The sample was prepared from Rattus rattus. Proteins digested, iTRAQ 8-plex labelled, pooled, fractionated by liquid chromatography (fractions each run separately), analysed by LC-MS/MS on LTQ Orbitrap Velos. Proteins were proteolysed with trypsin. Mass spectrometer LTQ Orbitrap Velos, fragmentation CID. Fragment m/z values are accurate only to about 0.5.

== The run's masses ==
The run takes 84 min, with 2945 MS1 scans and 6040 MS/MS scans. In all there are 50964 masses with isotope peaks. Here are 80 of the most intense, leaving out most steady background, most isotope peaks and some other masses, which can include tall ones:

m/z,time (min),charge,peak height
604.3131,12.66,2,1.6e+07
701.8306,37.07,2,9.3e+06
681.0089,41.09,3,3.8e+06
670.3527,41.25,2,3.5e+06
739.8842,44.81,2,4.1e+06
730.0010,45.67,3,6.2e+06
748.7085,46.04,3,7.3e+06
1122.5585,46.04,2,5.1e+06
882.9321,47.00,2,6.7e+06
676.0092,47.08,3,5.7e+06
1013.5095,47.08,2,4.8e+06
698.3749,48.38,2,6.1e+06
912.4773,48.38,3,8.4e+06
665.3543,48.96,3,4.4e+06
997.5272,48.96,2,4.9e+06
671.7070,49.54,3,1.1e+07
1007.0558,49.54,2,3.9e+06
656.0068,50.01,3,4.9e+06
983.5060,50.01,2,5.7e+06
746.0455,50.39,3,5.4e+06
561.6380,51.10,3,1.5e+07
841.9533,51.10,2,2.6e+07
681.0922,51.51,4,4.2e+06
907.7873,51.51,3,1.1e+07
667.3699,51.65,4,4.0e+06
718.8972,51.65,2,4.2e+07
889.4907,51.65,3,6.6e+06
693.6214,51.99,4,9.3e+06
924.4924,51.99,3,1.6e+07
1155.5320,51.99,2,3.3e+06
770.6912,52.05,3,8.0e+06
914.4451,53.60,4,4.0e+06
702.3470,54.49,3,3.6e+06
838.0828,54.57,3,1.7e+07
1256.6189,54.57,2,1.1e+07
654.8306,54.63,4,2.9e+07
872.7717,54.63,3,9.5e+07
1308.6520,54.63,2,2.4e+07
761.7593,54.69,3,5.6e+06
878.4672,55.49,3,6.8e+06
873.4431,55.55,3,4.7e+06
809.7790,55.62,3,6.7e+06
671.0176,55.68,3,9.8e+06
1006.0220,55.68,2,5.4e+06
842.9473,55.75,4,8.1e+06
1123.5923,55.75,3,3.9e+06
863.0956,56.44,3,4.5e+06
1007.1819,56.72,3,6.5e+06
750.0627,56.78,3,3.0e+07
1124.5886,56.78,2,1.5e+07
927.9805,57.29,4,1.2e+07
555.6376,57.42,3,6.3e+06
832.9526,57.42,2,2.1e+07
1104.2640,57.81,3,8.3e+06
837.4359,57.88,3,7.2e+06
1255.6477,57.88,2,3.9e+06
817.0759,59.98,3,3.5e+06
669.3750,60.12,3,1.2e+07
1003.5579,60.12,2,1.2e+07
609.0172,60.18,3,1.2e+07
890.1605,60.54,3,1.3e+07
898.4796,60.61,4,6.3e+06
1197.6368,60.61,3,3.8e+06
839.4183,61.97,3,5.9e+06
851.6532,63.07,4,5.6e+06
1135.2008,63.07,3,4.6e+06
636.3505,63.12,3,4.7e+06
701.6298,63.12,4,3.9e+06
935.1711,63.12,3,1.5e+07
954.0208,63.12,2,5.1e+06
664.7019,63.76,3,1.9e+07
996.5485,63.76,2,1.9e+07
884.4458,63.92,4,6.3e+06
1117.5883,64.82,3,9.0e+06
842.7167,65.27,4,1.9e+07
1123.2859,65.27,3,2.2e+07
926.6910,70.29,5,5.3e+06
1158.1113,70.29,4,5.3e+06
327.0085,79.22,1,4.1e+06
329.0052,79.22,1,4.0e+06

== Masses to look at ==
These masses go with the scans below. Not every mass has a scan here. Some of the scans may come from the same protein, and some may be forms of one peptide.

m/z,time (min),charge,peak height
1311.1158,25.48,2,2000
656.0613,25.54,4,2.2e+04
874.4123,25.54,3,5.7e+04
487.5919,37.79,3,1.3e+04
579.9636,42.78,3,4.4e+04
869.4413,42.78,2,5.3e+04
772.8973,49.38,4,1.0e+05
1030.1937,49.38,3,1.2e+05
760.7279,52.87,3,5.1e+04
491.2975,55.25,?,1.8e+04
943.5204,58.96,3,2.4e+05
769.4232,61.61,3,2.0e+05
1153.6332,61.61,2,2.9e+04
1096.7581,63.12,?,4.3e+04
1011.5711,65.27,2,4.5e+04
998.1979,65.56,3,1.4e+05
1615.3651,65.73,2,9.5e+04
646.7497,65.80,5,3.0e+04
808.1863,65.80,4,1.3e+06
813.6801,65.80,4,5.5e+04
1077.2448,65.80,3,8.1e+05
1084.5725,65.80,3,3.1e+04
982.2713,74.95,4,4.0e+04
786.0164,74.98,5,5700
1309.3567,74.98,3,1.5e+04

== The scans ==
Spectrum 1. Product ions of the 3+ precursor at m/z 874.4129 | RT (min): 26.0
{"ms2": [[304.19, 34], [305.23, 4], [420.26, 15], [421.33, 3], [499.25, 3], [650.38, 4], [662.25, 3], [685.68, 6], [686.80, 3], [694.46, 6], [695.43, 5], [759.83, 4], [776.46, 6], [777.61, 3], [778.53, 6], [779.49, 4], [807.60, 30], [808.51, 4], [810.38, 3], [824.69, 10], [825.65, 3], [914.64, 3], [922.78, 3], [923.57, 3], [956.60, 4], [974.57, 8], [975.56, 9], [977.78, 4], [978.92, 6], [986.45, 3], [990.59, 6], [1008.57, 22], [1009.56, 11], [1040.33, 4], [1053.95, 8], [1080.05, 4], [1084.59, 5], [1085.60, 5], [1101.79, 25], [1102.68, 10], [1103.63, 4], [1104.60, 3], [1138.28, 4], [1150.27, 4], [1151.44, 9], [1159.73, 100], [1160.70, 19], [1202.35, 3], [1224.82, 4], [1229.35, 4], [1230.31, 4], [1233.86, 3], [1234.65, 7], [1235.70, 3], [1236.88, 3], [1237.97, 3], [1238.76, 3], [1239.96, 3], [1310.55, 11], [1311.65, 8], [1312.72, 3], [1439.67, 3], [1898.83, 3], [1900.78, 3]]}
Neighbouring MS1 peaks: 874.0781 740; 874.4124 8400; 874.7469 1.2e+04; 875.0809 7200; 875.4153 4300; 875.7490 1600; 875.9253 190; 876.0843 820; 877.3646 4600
Peak assignments:
304.19 y2
420.26 b1
421.33 b1 iso1
499.25 y4-NH3
650.38 b3
694.46 y11++
776.46 y6
777.61 y6 iso1
778.53 b4
779.49 b4 iso1
807.60 y13++
824.69 b11++
922.78 y15++
956.60 y8-H2O
974.57 y8
986.45 y16++
990.59 b6-H2O
1008.57 b6
1009.56 b6 iso1
1101.79 y18++
1151.44 b17-NH3++
1159.73 b17++
1234.65 b8
1235.70 b8 iso1
Interpretation: [iTRAQ8plex]-DTEQTEPEQREPTPYPDER, 0.99
Source protein: Microtubule-associated protein 1A (Map1a, P34926, Rattus norvegicus)

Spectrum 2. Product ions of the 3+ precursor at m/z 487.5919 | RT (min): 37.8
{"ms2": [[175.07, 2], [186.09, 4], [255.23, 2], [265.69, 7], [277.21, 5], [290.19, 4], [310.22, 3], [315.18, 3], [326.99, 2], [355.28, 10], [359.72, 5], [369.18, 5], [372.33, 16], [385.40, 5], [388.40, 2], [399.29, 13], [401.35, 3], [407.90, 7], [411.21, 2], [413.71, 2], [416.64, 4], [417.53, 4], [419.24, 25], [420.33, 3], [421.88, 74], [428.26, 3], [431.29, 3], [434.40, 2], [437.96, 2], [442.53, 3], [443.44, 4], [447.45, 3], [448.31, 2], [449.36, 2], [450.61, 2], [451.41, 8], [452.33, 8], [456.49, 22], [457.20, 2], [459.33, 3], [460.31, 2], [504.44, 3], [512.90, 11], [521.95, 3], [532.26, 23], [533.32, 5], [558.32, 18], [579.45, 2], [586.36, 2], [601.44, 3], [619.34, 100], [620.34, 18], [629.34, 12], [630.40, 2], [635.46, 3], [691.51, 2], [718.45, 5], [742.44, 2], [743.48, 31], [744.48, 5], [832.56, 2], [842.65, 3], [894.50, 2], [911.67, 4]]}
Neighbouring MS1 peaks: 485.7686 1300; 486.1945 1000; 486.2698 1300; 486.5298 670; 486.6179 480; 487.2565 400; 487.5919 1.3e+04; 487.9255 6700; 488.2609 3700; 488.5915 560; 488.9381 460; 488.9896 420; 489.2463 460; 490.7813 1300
Peak assignments:
175.07 y1
290.19 y2
310.22 y5++
359.72 y6++
372.33 b5++
419.24 y3
420.33 y3 iso1
421.88 b6++
431.29 a2
456.49 b7-H2O++
459.33 b2
512.90 b8-H2O++
532.26 y4
533.32 y4 iso1
558.32 b3
586.36 b9++
619.34 y5
620.34 y5 iso1
629.34 b4
630.40 b4 iso1
718.45 y6
743.48 b5
744.48 b5 iso1
832.56 y7
842.65 b6
Interpretation: [iTRAQ8plex]-D[Dehydrated]GVANVSIEDR, 0.80
Source protein: Superoxide dismutase [Cu-Zn] (Sod1, P07632, Rattus norvegicus), if the peptide is right

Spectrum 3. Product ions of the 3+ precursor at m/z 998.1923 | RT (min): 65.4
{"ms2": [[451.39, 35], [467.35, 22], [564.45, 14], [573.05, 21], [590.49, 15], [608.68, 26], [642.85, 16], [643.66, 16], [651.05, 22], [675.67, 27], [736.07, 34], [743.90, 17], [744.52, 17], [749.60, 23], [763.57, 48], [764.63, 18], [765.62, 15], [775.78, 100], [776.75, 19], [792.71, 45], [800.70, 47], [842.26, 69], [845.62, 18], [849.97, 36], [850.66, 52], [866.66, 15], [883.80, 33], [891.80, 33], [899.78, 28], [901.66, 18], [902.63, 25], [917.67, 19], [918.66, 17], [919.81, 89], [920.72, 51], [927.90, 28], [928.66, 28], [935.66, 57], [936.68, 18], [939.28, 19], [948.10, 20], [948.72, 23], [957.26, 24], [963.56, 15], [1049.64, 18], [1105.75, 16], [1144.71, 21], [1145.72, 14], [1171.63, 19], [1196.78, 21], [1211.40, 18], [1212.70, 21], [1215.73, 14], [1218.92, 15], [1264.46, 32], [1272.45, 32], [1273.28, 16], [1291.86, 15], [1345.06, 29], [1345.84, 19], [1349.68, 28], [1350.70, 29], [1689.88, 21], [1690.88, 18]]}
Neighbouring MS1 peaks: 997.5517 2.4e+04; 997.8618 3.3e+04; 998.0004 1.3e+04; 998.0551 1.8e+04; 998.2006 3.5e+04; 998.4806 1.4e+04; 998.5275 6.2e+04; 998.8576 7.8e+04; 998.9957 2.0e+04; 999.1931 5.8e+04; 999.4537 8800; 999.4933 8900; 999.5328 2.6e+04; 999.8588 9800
Peak assignments: none made
Interpretation: unidentified

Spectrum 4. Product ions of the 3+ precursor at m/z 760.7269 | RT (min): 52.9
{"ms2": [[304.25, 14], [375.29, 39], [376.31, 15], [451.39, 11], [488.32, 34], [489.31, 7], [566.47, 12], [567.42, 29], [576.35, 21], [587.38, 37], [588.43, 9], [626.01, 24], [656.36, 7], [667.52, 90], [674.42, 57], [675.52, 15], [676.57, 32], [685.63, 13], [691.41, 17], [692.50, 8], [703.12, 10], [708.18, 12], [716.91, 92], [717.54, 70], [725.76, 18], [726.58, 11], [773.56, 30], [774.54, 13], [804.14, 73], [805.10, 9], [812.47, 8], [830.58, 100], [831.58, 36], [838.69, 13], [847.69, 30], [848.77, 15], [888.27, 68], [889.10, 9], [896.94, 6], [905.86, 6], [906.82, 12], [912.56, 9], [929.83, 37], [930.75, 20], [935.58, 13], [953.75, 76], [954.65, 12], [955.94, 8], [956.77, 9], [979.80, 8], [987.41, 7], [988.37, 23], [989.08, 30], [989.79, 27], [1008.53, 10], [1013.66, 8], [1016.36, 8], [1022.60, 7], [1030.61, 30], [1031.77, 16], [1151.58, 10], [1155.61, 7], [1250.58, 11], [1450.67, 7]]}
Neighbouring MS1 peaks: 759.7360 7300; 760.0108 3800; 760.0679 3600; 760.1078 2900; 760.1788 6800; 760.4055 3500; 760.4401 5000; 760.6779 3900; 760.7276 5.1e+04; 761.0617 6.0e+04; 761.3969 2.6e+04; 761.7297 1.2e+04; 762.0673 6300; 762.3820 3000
Peak assignments:
304.25 y2
375.29 y3
488.32 y4
489.31 y4 iso1
576.35 b3
587.38 y5
588.43 y5 iso1
626.01 b9++
656.36 y6-H2O
667.52 b10-H2O++
674.42 y6
675.52 y6 iso1
676.57 b10++
691.41 b4
692.50 b4 iso1
716.91 b11-H2O++
725.76 b11++
773.56 y7
774.54 y7 iso1
804.14 b13++
812.47 y8-H2O
830.58 y8
831.58 y8 iso1
838.69 b14-H2O++
847.69 b14++
888.27 b15-H2O++
896.94 b15++
912.56 y9-NH3
935.58 b6
953.75 b16++
989.08 b17++
1022.60 b7
1030.61 y10
1031.77 y10 iso1
1151.58 b8
1250.58 b9
1450.67 b11
Interpretation: [iTRAQ8plex]-AAEDPM[Oxidation]SEVTVGVSVLAER, 0.99
Source protein: Protein kinase C delta type (Prkcd, P09215, Rattus norvegicus)

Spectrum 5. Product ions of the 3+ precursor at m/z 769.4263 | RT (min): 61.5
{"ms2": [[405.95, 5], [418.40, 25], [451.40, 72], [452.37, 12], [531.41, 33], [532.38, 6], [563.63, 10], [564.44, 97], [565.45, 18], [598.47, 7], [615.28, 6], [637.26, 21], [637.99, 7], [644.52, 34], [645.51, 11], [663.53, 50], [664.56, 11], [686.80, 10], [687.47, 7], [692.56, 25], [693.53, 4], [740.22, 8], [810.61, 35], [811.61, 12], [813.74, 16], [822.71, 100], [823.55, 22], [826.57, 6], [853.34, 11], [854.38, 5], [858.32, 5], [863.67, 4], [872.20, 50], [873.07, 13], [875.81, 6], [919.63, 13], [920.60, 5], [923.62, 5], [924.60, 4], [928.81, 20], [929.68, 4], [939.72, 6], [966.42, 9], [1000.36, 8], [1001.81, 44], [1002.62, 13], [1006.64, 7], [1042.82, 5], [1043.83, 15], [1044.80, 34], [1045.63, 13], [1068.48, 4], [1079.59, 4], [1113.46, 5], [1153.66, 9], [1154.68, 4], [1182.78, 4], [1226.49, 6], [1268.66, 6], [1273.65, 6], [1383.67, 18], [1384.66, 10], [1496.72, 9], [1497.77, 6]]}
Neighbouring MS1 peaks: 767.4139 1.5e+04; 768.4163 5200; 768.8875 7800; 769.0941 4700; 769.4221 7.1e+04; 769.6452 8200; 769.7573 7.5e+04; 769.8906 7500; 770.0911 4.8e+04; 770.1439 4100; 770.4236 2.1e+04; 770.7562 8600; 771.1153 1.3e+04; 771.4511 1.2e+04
Peak assignments:
405.95 y4++
418.40 b1
451.40 y1
452.37 y1 iso1
531.41 b2
532.38 b2 iso1
564.44 y2
565.45 y2 iso1
644.52 b3
663.53 y3
664.56 y3 iso1
692.56 b9++
810.61 y4
811.61 y4 iso1
813.74 b11-H2O++
822.71 b11++
872.20 b12++
919.63 b5 or b13-H2O++
923.62 y5
928.81 b13++
1006.64 b6
1153.66 y7 or b7
1268.66 b8
1383.67 b9
1384.66 b9 iso1
1496.72 b10
1497.77 b10 iso1
Interpretation: [iTRAQ8plex]-LIIDC[Carbamidomethyl]SFDDLM[Oxidation]VLK[iTRAQ8plex], 0.99
Source protein: tRNA methyltransferase 10 homolog A (Trmt10a, Q4KLI2, Rattus norvegicus)

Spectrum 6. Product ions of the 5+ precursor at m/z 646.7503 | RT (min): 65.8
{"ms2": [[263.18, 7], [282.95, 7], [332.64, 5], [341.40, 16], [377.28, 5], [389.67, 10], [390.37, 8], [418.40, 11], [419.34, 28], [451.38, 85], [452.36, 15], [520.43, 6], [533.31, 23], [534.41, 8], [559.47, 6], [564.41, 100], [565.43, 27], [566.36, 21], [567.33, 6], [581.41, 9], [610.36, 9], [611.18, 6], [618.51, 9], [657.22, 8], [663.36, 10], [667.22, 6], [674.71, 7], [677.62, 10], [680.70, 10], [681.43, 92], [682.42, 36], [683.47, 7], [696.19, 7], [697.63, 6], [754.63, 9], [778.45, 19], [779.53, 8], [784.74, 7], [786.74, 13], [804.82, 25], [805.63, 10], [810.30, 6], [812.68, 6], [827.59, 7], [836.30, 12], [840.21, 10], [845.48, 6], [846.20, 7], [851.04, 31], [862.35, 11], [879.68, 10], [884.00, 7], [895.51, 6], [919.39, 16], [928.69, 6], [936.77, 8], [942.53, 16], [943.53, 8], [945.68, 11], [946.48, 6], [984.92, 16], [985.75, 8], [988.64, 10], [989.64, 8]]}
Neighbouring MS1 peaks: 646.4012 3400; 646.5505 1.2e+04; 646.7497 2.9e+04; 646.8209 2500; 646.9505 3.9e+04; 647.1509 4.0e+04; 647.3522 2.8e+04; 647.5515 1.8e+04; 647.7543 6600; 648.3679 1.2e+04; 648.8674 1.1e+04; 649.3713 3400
Peak assignments:
282.95 y2++
341.40 b3++
419.34 b1
451.38 y1
452.36 y1 iso1
564.41 y2
565.43 y2 iso1
663.36 b3-H2O
677.62 y3
681.43 b3
682.42 b3 iso1
778.45 b4
779.53 b4 iso1
804.82 y11++
862.35 y12++
879.68 y5
919.39 y13++
988.64 b6
Interpretation: [iTRAQ8plex]-NFDPPIEEFNDPYQQLVTTLIK[iTRAQ8plex], 0.99
Source protein: Prenylcysteine oxidase 1 (Pcyox1, Q99ML5, Rattus norvegicus)

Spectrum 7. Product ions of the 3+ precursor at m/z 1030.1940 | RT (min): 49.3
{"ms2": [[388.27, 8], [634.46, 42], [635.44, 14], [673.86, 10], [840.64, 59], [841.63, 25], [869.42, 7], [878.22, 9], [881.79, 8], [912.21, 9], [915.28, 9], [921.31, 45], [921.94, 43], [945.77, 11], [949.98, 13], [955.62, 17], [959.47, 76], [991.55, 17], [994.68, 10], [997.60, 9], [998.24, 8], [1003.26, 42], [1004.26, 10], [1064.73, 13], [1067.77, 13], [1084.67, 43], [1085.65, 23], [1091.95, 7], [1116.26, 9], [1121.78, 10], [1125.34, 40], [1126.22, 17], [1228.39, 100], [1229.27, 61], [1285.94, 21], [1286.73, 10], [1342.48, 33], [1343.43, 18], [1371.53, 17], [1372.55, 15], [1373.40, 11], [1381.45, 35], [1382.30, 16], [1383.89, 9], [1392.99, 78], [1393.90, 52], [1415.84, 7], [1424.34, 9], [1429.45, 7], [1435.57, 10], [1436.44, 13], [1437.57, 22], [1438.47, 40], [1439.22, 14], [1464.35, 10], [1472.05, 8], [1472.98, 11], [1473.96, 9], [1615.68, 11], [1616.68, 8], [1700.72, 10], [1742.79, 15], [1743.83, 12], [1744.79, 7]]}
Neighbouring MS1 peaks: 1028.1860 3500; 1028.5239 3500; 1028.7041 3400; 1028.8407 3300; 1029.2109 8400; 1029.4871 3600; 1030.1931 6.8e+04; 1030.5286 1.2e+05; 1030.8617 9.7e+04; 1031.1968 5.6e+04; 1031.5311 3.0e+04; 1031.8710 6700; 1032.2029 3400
Peak assignments:
634.46 b3
635.44 b3 iso1
673.86 b10++
840.64 y7
841.63 y7 iso1
878.22 b22+++
881.79 b15++
921.31 b23+++
945.77 b16++
955.62 y8
991.55 b25+++
1003.26 b17++
1067.77 b18++
1084.67 y9
1085.65 y9 iso1
1091.95 y20++
1116.26 b19-H2O++
1125.34 b19++
1228.39 y23++
1285.94 y24++
1342.48 y25++
1381.45 b23++
1472.98 b12-H2O
1473.96 b12-H2O iso1
1742.79 y16
1743.83 y16 iso1
Interpretation: [iTRAQ8plex]-TLDSSVGRPEGSSLAQDEDRQVELPV, 0.90
Source protein: Macrophage colony-stimulating factor 1 (Csf1, Q8JZQ0, Rattus norvegicus)

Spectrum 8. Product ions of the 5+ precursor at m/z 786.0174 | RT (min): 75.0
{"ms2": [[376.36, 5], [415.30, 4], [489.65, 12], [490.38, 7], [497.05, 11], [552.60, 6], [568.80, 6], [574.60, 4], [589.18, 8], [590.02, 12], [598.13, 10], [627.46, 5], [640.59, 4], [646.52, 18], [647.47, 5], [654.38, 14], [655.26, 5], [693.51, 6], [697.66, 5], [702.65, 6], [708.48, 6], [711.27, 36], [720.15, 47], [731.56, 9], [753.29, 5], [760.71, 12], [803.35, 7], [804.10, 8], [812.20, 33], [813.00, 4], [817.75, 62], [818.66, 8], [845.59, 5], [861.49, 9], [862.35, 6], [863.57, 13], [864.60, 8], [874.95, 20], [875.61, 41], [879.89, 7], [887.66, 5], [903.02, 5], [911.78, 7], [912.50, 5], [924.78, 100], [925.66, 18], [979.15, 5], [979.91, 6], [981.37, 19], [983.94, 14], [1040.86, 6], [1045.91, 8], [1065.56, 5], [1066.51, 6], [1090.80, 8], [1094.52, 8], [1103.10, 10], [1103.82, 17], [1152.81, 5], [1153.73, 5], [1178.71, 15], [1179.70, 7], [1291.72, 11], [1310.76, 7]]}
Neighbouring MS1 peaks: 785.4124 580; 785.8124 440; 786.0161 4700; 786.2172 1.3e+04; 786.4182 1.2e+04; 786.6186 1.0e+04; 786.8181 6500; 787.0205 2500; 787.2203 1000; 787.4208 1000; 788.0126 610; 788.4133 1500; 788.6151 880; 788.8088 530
Peak assignments:
376.36 b1
497.05 b6++
574.60 a3
590.02 b8++
598.13 y10++
646.52 b9++
654.38 y11++ or y18+++
711.27 y12++
720.15 b10++
731.56 b4
760.71 y13++
812.20 b12++
817.75 y15++
863.57 y7
864.60 y7 iso1
874.95 y16++
924.78 y17++
981.37 y18++
1065.56 y9
1103.10 y20++
1152.81 y21++
1178.71 b8
1179.70 b8 iso1
1291.72 b9
Interpretation: [iTRAQ8plex]-ALLENM[Oxidation]EGLFLAVDEIVDGGVILESDPQQVVHR, 0.99
Source protein: Coatomer subunit zeta (Copz1, A0A8I6GK73, Rattus norvegicus)

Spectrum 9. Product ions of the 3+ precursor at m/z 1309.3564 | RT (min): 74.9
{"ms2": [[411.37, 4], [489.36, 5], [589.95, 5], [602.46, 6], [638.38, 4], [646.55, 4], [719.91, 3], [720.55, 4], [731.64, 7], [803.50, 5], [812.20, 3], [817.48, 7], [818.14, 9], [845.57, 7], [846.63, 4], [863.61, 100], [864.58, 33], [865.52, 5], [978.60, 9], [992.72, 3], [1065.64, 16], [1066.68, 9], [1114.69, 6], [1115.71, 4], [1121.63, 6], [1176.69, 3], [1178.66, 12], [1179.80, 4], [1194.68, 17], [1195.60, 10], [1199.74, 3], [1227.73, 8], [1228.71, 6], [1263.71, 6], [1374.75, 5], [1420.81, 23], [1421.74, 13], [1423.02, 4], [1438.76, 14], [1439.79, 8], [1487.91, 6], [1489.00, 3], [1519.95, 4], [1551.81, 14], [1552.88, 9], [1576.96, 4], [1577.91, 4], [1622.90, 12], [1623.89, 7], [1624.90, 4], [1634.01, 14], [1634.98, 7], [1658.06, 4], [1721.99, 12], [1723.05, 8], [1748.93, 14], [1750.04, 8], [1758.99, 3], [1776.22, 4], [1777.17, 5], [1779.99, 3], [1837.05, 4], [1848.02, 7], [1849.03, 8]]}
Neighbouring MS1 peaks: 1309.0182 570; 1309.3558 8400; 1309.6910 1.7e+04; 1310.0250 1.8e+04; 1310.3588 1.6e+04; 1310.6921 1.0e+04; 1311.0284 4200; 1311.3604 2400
Same neutral mass as scan 8, at another charge and at about the same time. Shared peaks include that scan's b4, b8, y7 and y9.
Peak assignments:
411.37 y3
489.36 b2
602.46 b3
638.38 y5
731.64 b4
845.57 b5
846.63 b5 iso1
863.61 y7
864.58 y7 iso1
978.60 y8
992.72 b6
1065.64 y9
1066.68 y9 iso1
1121.63 b7
1176.69 y10-H2O
1178.66 b8
1179.80 b8 iso1
1194.68 y10
1195.60 y10 iso1
1263.71 a9
1374.75 y25++
1420.81 y12
1438.76 b10
1439.79 b10 iso1
1519.95 y13
1551.81 b11
1552.88 b11 iso1
1576.96 y14
1577.91 y14 iso1
1622.90 b12
1623.89 b12 iso1
1634.01 y15
1634.98 y15 iso1
1721.99 b13
1723.05 b13 iso1
1748.93 y16
1750.04 y16 iso1
1776.22 y32++
1837.05 b14
1848.02 y17
1849.03 y17 iso1
Interpretation: [iTRAQ8plex]-ALLENM[Oxidation]EGLFLAVDEIVDGGVILESDPQQVVHR, 0.99
Source protein: Coatomer subunit zeta (Copz1, A0A8I6GK73, Rattus norvegicus)

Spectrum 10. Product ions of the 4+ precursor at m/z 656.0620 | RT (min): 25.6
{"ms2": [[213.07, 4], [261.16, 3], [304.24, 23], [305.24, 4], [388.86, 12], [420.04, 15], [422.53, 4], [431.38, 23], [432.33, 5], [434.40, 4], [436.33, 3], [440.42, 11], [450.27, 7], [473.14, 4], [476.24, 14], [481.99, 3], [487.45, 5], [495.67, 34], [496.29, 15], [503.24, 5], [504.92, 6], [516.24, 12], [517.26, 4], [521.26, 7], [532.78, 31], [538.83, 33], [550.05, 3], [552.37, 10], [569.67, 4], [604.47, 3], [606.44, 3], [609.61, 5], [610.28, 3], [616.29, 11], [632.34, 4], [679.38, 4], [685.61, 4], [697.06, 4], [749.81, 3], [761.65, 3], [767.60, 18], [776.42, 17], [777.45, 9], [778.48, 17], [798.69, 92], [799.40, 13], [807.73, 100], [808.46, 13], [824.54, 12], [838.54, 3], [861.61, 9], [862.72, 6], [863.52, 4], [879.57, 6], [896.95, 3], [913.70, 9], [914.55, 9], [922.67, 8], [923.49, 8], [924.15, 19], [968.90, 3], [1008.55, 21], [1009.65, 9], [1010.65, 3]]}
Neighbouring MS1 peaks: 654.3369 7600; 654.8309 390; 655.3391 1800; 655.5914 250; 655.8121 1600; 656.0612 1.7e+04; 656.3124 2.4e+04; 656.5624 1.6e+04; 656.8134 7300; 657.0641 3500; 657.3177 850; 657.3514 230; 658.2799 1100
Same neutral mass as scan 1, in a different charge state and at about the same time. Recurring here: that scan's b4, b6, b11++, y2, y6, y13++ and y15++.
Peak assignments:
304.24 y2
388.86 y6++
440.42 b5++
516.24 y4
517.26 y4 iso1
521.26 b2
538.83 y13+++
552.37 y9++
632.34 b3-H2O
679.38 y5
776.42 y6
777.45 y6 iso1
778.48 b4
807.73 y13++
824.54 b11++
879.57 b5
913.70 y15-H2O++
914.55 b13-H2O++
922.67 y15++
1008.55 b6
1009.65 b6 iso1
Interpretation: [iTRAQ8plex]-DTEQTEPEQREPTPYPDER, 0.99
Source protein: Microtubule-associated protein 1A (Map1a, P34926, Rattus norvegicus)

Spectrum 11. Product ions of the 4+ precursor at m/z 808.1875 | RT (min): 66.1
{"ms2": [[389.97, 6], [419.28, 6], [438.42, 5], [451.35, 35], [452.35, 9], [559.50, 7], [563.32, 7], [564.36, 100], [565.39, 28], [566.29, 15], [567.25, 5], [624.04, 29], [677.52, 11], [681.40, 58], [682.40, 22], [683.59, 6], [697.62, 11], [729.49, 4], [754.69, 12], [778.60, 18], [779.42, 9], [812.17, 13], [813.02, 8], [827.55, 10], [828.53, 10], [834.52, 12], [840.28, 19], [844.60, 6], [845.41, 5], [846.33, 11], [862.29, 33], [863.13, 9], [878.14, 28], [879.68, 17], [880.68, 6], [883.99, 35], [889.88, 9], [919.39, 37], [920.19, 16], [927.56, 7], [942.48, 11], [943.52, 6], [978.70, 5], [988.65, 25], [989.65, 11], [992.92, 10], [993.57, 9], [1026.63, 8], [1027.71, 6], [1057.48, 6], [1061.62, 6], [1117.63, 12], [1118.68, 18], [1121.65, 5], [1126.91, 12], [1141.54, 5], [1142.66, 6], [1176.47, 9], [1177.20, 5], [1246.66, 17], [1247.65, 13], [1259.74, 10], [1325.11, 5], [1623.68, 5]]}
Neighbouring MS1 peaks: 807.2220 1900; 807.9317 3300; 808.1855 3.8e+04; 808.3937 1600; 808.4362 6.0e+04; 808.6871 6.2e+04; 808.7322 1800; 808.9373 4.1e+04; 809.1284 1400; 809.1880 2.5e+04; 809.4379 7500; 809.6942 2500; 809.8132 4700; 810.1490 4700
Same neutral mass as scan 6, at another charge and at about the same time. Recurring here: that scan's b3, b6, y1, y2, y3, y5, y12++ and y13++.
Peak assignments:
419.28 b1
451.35 y1
452.35 y1 iso1
564.36 y2
565.39 y2 iso1
624.04 b8++
677.52 y3
681.40 b3
682.40 b3 iso1
697.62 b9++
778.60 y4
779.42 y4 iso1
812.17 b11++
862.29 y12++
879.68 y5
880.68 y5 iso1
919.39 y13++
978.70 y6
988.65 b6
989.65 b6 iso1
992.92 y14++
1117.63 b7
1121.65 y16++
1126.91 b16++
1176.47 b17++
1246.66 b8
1247.65 b8 iso1
Interpretation: [iTRAQ8plex]-NFDPPIEEFNDPYQQLVTTLIK[iTRAQ8plex], 0.99
Source protein: Prenylcysteine oxidase 1 (Pcyox1, Q99ML5, Rattus norvegicus)

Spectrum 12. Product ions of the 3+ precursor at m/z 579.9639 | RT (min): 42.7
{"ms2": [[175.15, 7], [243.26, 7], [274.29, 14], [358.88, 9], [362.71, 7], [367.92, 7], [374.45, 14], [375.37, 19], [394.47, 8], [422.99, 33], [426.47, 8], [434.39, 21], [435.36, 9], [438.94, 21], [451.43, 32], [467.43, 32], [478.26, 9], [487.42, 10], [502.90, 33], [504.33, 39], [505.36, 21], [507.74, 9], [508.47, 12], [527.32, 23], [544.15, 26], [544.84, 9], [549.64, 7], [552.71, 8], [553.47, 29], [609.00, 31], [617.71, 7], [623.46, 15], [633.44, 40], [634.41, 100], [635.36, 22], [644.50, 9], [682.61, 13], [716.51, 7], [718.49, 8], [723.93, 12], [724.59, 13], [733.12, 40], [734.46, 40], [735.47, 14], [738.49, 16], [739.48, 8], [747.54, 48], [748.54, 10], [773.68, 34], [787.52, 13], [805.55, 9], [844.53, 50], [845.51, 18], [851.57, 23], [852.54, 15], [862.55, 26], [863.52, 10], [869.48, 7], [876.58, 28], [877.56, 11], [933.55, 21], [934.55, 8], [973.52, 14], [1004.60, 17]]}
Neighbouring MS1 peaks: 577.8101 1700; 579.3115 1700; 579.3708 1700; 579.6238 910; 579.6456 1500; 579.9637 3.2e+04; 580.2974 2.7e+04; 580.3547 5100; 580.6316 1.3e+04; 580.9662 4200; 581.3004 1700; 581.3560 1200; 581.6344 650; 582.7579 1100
Peak assignments:
175.15 y1
274.29 y2
367.92 y6++
375.37 y3
394.47 y7-H2O++
422.99 y8-H2O++
434.39 b1
467.43 b6++
502.90 b7++
504.33 y4
633.44 y5
634.41 b3
635.36 b3 iso1
682.61 b10++
716.51 y6-H2O
723.93 b11-H2O++
733.12 b11++
734.46 y6
735.47 y6 iso1
747.54 b4
748.54 b4 iso1
773.68 b12-H2O++
787.52 y7-H2O
805.55 y7
862.55 y8
863.52 y8 iso1
876.58 b5
877.56 b5 iso1
933.55 b6
934.55 b6 iso1
973.52 y9-H2O
1004.60 b7
Interpretation: [iTRAQ8plex]-EAELEGATEETVR, 0.99
Source protein: Methylthioribose-1-phosphate isomerase (Mri1, Q5HZE4, Rattus norvegicus)

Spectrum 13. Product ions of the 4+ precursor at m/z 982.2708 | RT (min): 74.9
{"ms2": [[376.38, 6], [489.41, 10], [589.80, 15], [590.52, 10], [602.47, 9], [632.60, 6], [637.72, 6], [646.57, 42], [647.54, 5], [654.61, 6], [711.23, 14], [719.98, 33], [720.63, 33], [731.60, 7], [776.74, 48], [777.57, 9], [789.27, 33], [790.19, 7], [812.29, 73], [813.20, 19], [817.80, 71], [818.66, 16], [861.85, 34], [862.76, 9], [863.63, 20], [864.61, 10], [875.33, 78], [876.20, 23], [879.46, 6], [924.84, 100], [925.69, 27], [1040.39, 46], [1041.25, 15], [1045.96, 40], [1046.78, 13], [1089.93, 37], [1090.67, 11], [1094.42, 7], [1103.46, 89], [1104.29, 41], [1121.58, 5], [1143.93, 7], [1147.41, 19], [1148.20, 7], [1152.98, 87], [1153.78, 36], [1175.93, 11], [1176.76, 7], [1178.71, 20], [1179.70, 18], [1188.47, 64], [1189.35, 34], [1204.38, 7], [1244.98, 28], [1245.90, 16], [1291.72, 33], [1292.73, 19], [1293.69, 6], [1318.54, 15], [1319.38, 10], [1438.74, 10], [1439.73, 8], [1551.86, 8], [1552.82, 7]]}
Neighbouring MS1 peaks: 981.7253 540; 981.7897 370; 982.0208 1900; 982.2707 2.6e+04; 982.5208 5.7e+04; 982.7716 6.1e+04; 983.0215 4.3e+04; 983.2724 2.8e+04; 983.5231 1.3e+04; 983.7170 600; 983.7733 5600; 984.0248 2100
The same neutral mass as scan 8, at another charge and at about the same time. Shared peaks include that scan's b9, y7, y12++, y15++, y16++, y17++, y20++ and y21++.
Peak assignments:
376.38 b1
489.41 b2
602.47 b3
711.23 y12++
731.60 b4
776.74 b11++
789.27 y14++
817.80 y15++
863.63 y7
864.61 y7 iso1
875.33 y16++
879.46 y24+++
924.84 y17++
1040.39 b16++
1045.96 y19++
1089.93 b17++
1103.46 y20++
1121.58 b7
1147.41 b18++
1152.98 y21++
1175.93 b19++
1178.71 b8
1179.70 b8 iso1
1188.47 y22++
1204.38 b20++
1244.98 y23++ or b21-H2O++
1291.72 b9
1292.73 b9 iso1
1318.54 y24++
1438.74 b10
1439.73 b10 iso1
1551.86 b11
1552.82 b11 iso1
Interpretation: [iTRAQ8plex]-ALLENM[Oxidation]EGLFLAVDEIVDGGVILESDPQQVVHR, 0.99
Source protein: Coatomer subunit zeta (Copz1, A0A8I6GK73, Rattus norvegicus)

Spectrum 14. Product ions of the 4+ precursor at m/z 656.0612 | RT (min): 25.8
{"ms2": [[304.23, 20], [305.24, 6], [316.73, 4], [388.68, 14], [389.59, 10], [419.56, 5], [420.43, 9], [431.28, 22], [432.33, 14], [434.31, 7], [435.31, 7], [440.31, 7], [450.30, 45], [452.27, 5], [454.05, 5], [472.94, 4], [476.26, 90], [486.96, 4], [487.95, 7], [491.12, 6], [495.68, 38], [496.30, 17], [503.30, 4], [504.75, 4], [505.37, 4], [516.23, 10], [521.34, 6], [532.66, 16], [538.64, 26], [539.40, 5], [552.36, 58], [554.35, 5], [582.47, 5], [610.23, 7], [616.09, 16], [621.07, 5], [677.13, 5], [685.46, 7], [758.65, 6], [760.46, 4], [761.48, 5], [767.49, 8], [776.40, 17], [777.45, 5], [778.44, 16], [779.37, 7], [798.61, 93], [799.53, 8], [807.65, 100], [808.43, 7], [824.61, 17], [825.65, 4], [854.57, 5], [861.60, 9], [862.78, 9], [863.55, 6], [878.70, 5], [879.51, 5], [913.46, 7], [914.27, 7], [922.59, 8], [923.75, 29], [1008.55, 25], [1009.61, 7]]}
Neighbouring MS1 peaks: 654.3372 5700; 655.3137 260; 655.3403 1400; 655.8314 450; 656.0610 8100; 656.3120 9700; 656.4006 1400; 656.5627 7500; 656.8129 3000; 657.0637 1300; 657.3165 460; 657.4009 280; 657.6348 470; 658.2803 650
Same neutral mass as scan 1, in a different charge state and at about the same time. Shared peaks include that scan's b1, b4, b6, b11++, y2, y6, y13++ and y15++.
Peak assignments:
304.23 y2
388.68 y6++
420.43 b1
503.30 b2-H2O
516.23 y4
521.34 b2
538.64 y13+++
552.36 y9++
776.40 y6
777.45 y6 iso1
778.44 b4
779.37 b4 iso1
798.61 y13-H2O++
807.65 y13++
824.61 b11++
879.51 b5
922.59 y15++
923.75 b13++
1008.55 b6
1009.61 b6 iso1
Interpretation: [iTRAQ8plex]-DTEQTEPEQREPTPYPDER, 0.99
Source protein: Microtubule-associated protein 1A (Map1a, P34926, Rattus norvegicus)

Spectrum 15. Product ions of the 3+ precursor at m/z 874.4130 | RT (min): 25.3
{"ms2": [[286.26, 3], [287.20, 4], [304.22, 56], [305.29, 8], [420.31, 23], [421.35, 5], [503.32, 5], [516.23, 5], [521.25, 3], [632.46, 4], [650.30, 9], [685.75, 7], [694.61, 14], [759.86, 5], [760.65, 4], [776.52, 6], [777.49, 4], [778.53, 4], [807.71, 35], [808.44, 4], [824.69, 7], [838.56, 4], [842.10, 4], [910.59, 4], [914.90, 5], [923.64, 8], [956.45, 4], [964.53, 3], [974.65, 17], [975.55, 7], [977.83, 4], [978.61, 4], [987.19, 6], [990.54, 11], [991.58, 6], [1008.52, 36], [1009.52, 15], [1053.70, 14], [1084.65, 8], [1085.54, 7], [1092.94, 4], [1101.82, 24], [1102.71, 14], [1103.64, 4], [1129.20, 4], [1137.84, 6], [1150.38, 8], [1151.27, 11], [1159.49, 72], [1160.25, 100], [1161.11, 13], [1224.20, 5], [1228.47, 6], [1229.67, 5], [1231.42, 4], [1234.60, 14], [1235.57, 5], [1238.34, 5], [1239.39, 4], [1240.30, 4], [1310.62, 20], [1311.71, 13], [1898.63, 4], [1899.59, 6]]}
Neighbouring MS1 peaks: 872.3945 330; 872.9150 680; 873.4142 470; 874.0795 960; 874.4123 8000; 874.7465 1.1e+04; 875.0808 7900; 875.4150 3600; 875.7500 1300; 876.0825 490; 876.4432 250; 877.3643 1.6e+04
Same precursor as scan 1. Recurring here: that scan's b11++, b17++, y2, y6, y8, y11++, y13++ and y18++.
Peak assignments:
286.26 y2-H2O
287.20 y2-NH3
304.22 y2
420.31 b1
421.35 b1 iso1
503.32 b2-H2O
516.23 y4
521.25 b2
632.46 b3-H2O
650.30 b3
694.61 y11++
759.86 b10++
776.52 y6
807.71 y13++
824.69 b11++
923.64 b13++
956.45 y8-H2O
974.65 y8
975.55 y8 iso1
990.54 b6-H2O
1008.52 b6
1009.52 b6 iso1
1053.70 b15++
1101.82 y18++
1159.49 b17++
1224.20 b18++
1234.60 b8
1235.57 b8 iso1
Interpretation: [iTRAQ8plex]-DTEQTEPEQREPTPYPDER, 0.99
Source protein: Microtubule-associated protein 1A (Map1a, P34926, Rattus norvegicus)

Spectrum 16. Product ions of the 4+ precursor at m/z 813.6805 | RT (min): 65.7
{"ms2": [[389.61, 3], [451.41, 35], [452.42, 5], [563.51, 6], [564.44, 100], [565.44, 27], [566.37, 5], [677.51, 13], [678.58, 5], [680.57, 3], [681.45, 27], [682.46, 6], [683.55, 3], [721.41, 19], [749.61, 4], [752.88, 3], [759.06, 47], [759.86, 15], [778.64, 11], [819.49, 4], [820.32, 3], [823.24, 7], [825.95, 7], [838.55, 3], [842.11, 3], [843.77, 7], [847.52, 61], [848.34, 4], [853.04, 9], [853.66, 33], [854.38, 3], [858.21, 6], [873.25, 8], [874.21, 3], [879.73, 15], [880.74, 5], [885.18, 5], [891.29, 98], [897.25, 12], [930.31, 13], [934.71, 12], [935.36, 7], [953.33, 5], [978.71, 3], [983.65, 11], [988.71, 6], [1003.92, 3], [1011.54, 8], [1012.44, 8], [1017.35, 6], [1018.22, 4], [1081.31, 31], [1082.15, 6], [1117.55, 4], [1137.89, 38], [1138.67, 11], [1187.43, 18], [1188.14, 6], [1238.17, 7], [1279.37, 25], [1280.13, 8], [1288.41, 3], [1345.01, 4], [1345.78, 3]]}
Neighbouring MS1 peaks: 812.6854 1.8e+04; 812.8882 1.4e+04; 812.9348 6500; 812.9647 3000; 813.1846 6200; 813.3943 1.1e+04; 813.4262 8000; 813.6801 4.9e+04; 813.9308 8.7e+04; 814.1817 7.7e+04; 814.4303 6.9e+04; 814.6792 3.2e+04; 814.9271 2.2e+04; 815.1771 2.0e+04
Against scan 11, this peptide measures about 21.97 Da heavier. Recurring here: that scan's b6, b7, y1, y2, y3, y4, y5 and y6. Shifted by that mass, divided by the ion's charge: that scan's b16++ to 1137.89, b17++ to 1187.43, y12++ to 873.25, y13++ to 930.31, y14++ to 1003.92.
Peak assignments:
451.41 y1
452.42 y1 iso1
564.44 y2
565.44 y2 iso1
677.51 y3
678.58 y3 iso1
681.45 b3
682.46 b3 iso1
778.64 y4
847.52 a5
873.25 y12++
879.73 y5
880.74 y5 iso1
930.31 y13++
978.71 y6
988.71 b6
1003.92 y14++
1081.31 b15++
1117.55 b7
1137.89 b16++
1187.43 b17++
1279.37 b19-H2O++
1288.41 b19++
Interpretation: [iTRAQ8plex]-NFDPPIEEFNDPYQQLVTTLIK[iTRAQ8plex] with a sodium ion in place of a proton (+21.982 Da); the site is not settled, 0.90
Source protein: Prenylcysteine oxidase 1 (Pcyox1, Q99ML5, Rattus norvegicus)

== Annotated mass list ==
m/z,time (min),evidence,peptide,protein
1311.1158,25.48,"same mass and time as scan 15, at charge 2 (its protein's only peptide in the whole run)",[iTRAQ8plex]-DTEQTEPEQREPTPYPDER,Map1a (rests on one peptide)
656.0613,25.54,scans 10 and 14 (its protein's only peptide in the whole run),[iTRAQ8plex]-DTEQTEPEQREPTPYPDER,Map1a (rests on one peptide)
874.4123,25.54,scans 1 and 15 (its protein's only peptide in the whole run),[iTRAQ8plex]-DTEQTEPEQREPTPYPDER,Map1a (rests on one peptide)
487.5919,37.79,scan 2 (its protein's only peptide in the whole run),[iTRAQ8plex]-D[Dehydrated]GVANVSIEDR (uncertain),"Sod1, if the peptide is right (rests on one peptide)"
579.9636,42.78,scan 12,[iTRAQ8plex]-EAELEGATEETVR,Mri1
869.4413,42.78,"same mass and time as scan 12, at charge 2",[iTRAQ8plex]-EAELEGATEETVR,Mri1
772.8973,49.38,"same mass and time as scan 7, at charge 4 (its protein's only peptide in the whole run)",[iTRAQ8plex]-TLDSSVGRPEGSSLAQDEDRQVELPV,Csf1 (rests on one peptide)
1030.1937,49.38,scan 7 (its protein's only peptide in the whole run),[iTRAQ8plex]-TLDSSVGRPEGSSLAQDEDRQVELPV,Csf1 (rests on one peptide)
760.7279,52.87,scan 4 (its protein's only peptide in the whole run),[iTRAQ8plex]-AAEDPM[Oxidation]SEVTVGVSVLAER,Prkcd (rests on one peptide)
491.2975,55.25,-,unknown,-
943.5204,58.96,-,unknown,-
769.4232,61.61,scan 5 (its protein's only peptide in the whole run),[iTRAQ8plex]-LIIDC[Carbamidomethyl]SFDDLM[Oxidation]VLK[iTRAQ8plex],Trmt10a (rests on one peptide)
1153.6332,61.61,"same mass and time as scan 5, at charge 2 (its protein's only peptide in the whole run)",[iTRAQ8plex]-LIIDC[Carbamidomethyl]SFDDLM[Oxidation]VLK[iTRAQ8plex],Trmt10a (rests on one peptide)
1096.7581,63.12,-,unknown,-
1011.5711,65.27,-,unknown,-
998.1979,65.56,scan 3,unknown,-
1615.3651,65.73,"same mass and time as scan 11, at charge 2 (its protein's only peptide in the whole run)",[iTRAQ8plex]-NFDPPIEEFNDPYQQLVTTLIK[iTRAQ8plex],Pcyox1 (rests on one peptide)
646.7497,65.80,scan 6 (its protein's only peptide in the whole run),[iTRAQ8plex]-NFDPPIEEFNDPYQQLVTTLIK[iTRAQ8plex],Pcyox1 (rests on one peptide)
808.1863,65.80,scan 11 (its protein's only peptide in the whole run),[iTRAQ8plex]-NFDPPIEEFNDPYQQLVTTLIK[iTRAQ8plex],Pcyox1 (rests on one peptide)
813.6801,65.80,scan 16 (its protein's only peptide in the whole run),"[iTRAQ8plex]-NFDPPIEEFNDPYQQLVTTLIK[iTRAQ8plex], carrying a sodium ion in place of a proton (+21.982 Da) at an undetermined site",Pcyox1 (rests on one peptide)
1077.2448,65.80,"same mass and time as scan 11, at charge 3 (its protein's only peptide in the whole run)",[iTRAQ8plex]-NFDPPIEEFNDPYQQLVTTLIK[iTRAQ8plex],Pcyox1 (rests on one peptide)
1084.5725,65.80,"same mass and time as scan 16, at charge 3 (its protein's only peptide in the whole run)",[iTRAQ8plex]-NFDPPIEEFNDPYQQLVTTLIK[iTRAQ8plex] with a sodium ion in place of a proton (+21.982 Da) (unlocalised),Pcyox1 (rests on one peptide)
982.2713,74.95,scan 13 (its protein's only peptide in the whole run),[iTRAQ8plex]-ALLENM[Oxidation]EGLFLAVDEIVDGGVILESDPQQVVHR,Copz1 (rests on one peptide)
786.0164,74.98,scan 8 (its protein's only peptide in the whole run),[iTRAQ8plex]-ALLENM[Oxidation]EGLFLAVDEIVDGGVILESDPQQVVHR,Copz1 (rests on one peptide)
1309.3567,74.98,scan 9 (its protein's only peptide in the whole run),[iTRAQ8plex]-ALLENM[Oxidation]EGLFLAVDEIVDGGVILESDPQQVVHR,Copz1 (rests on one peptide)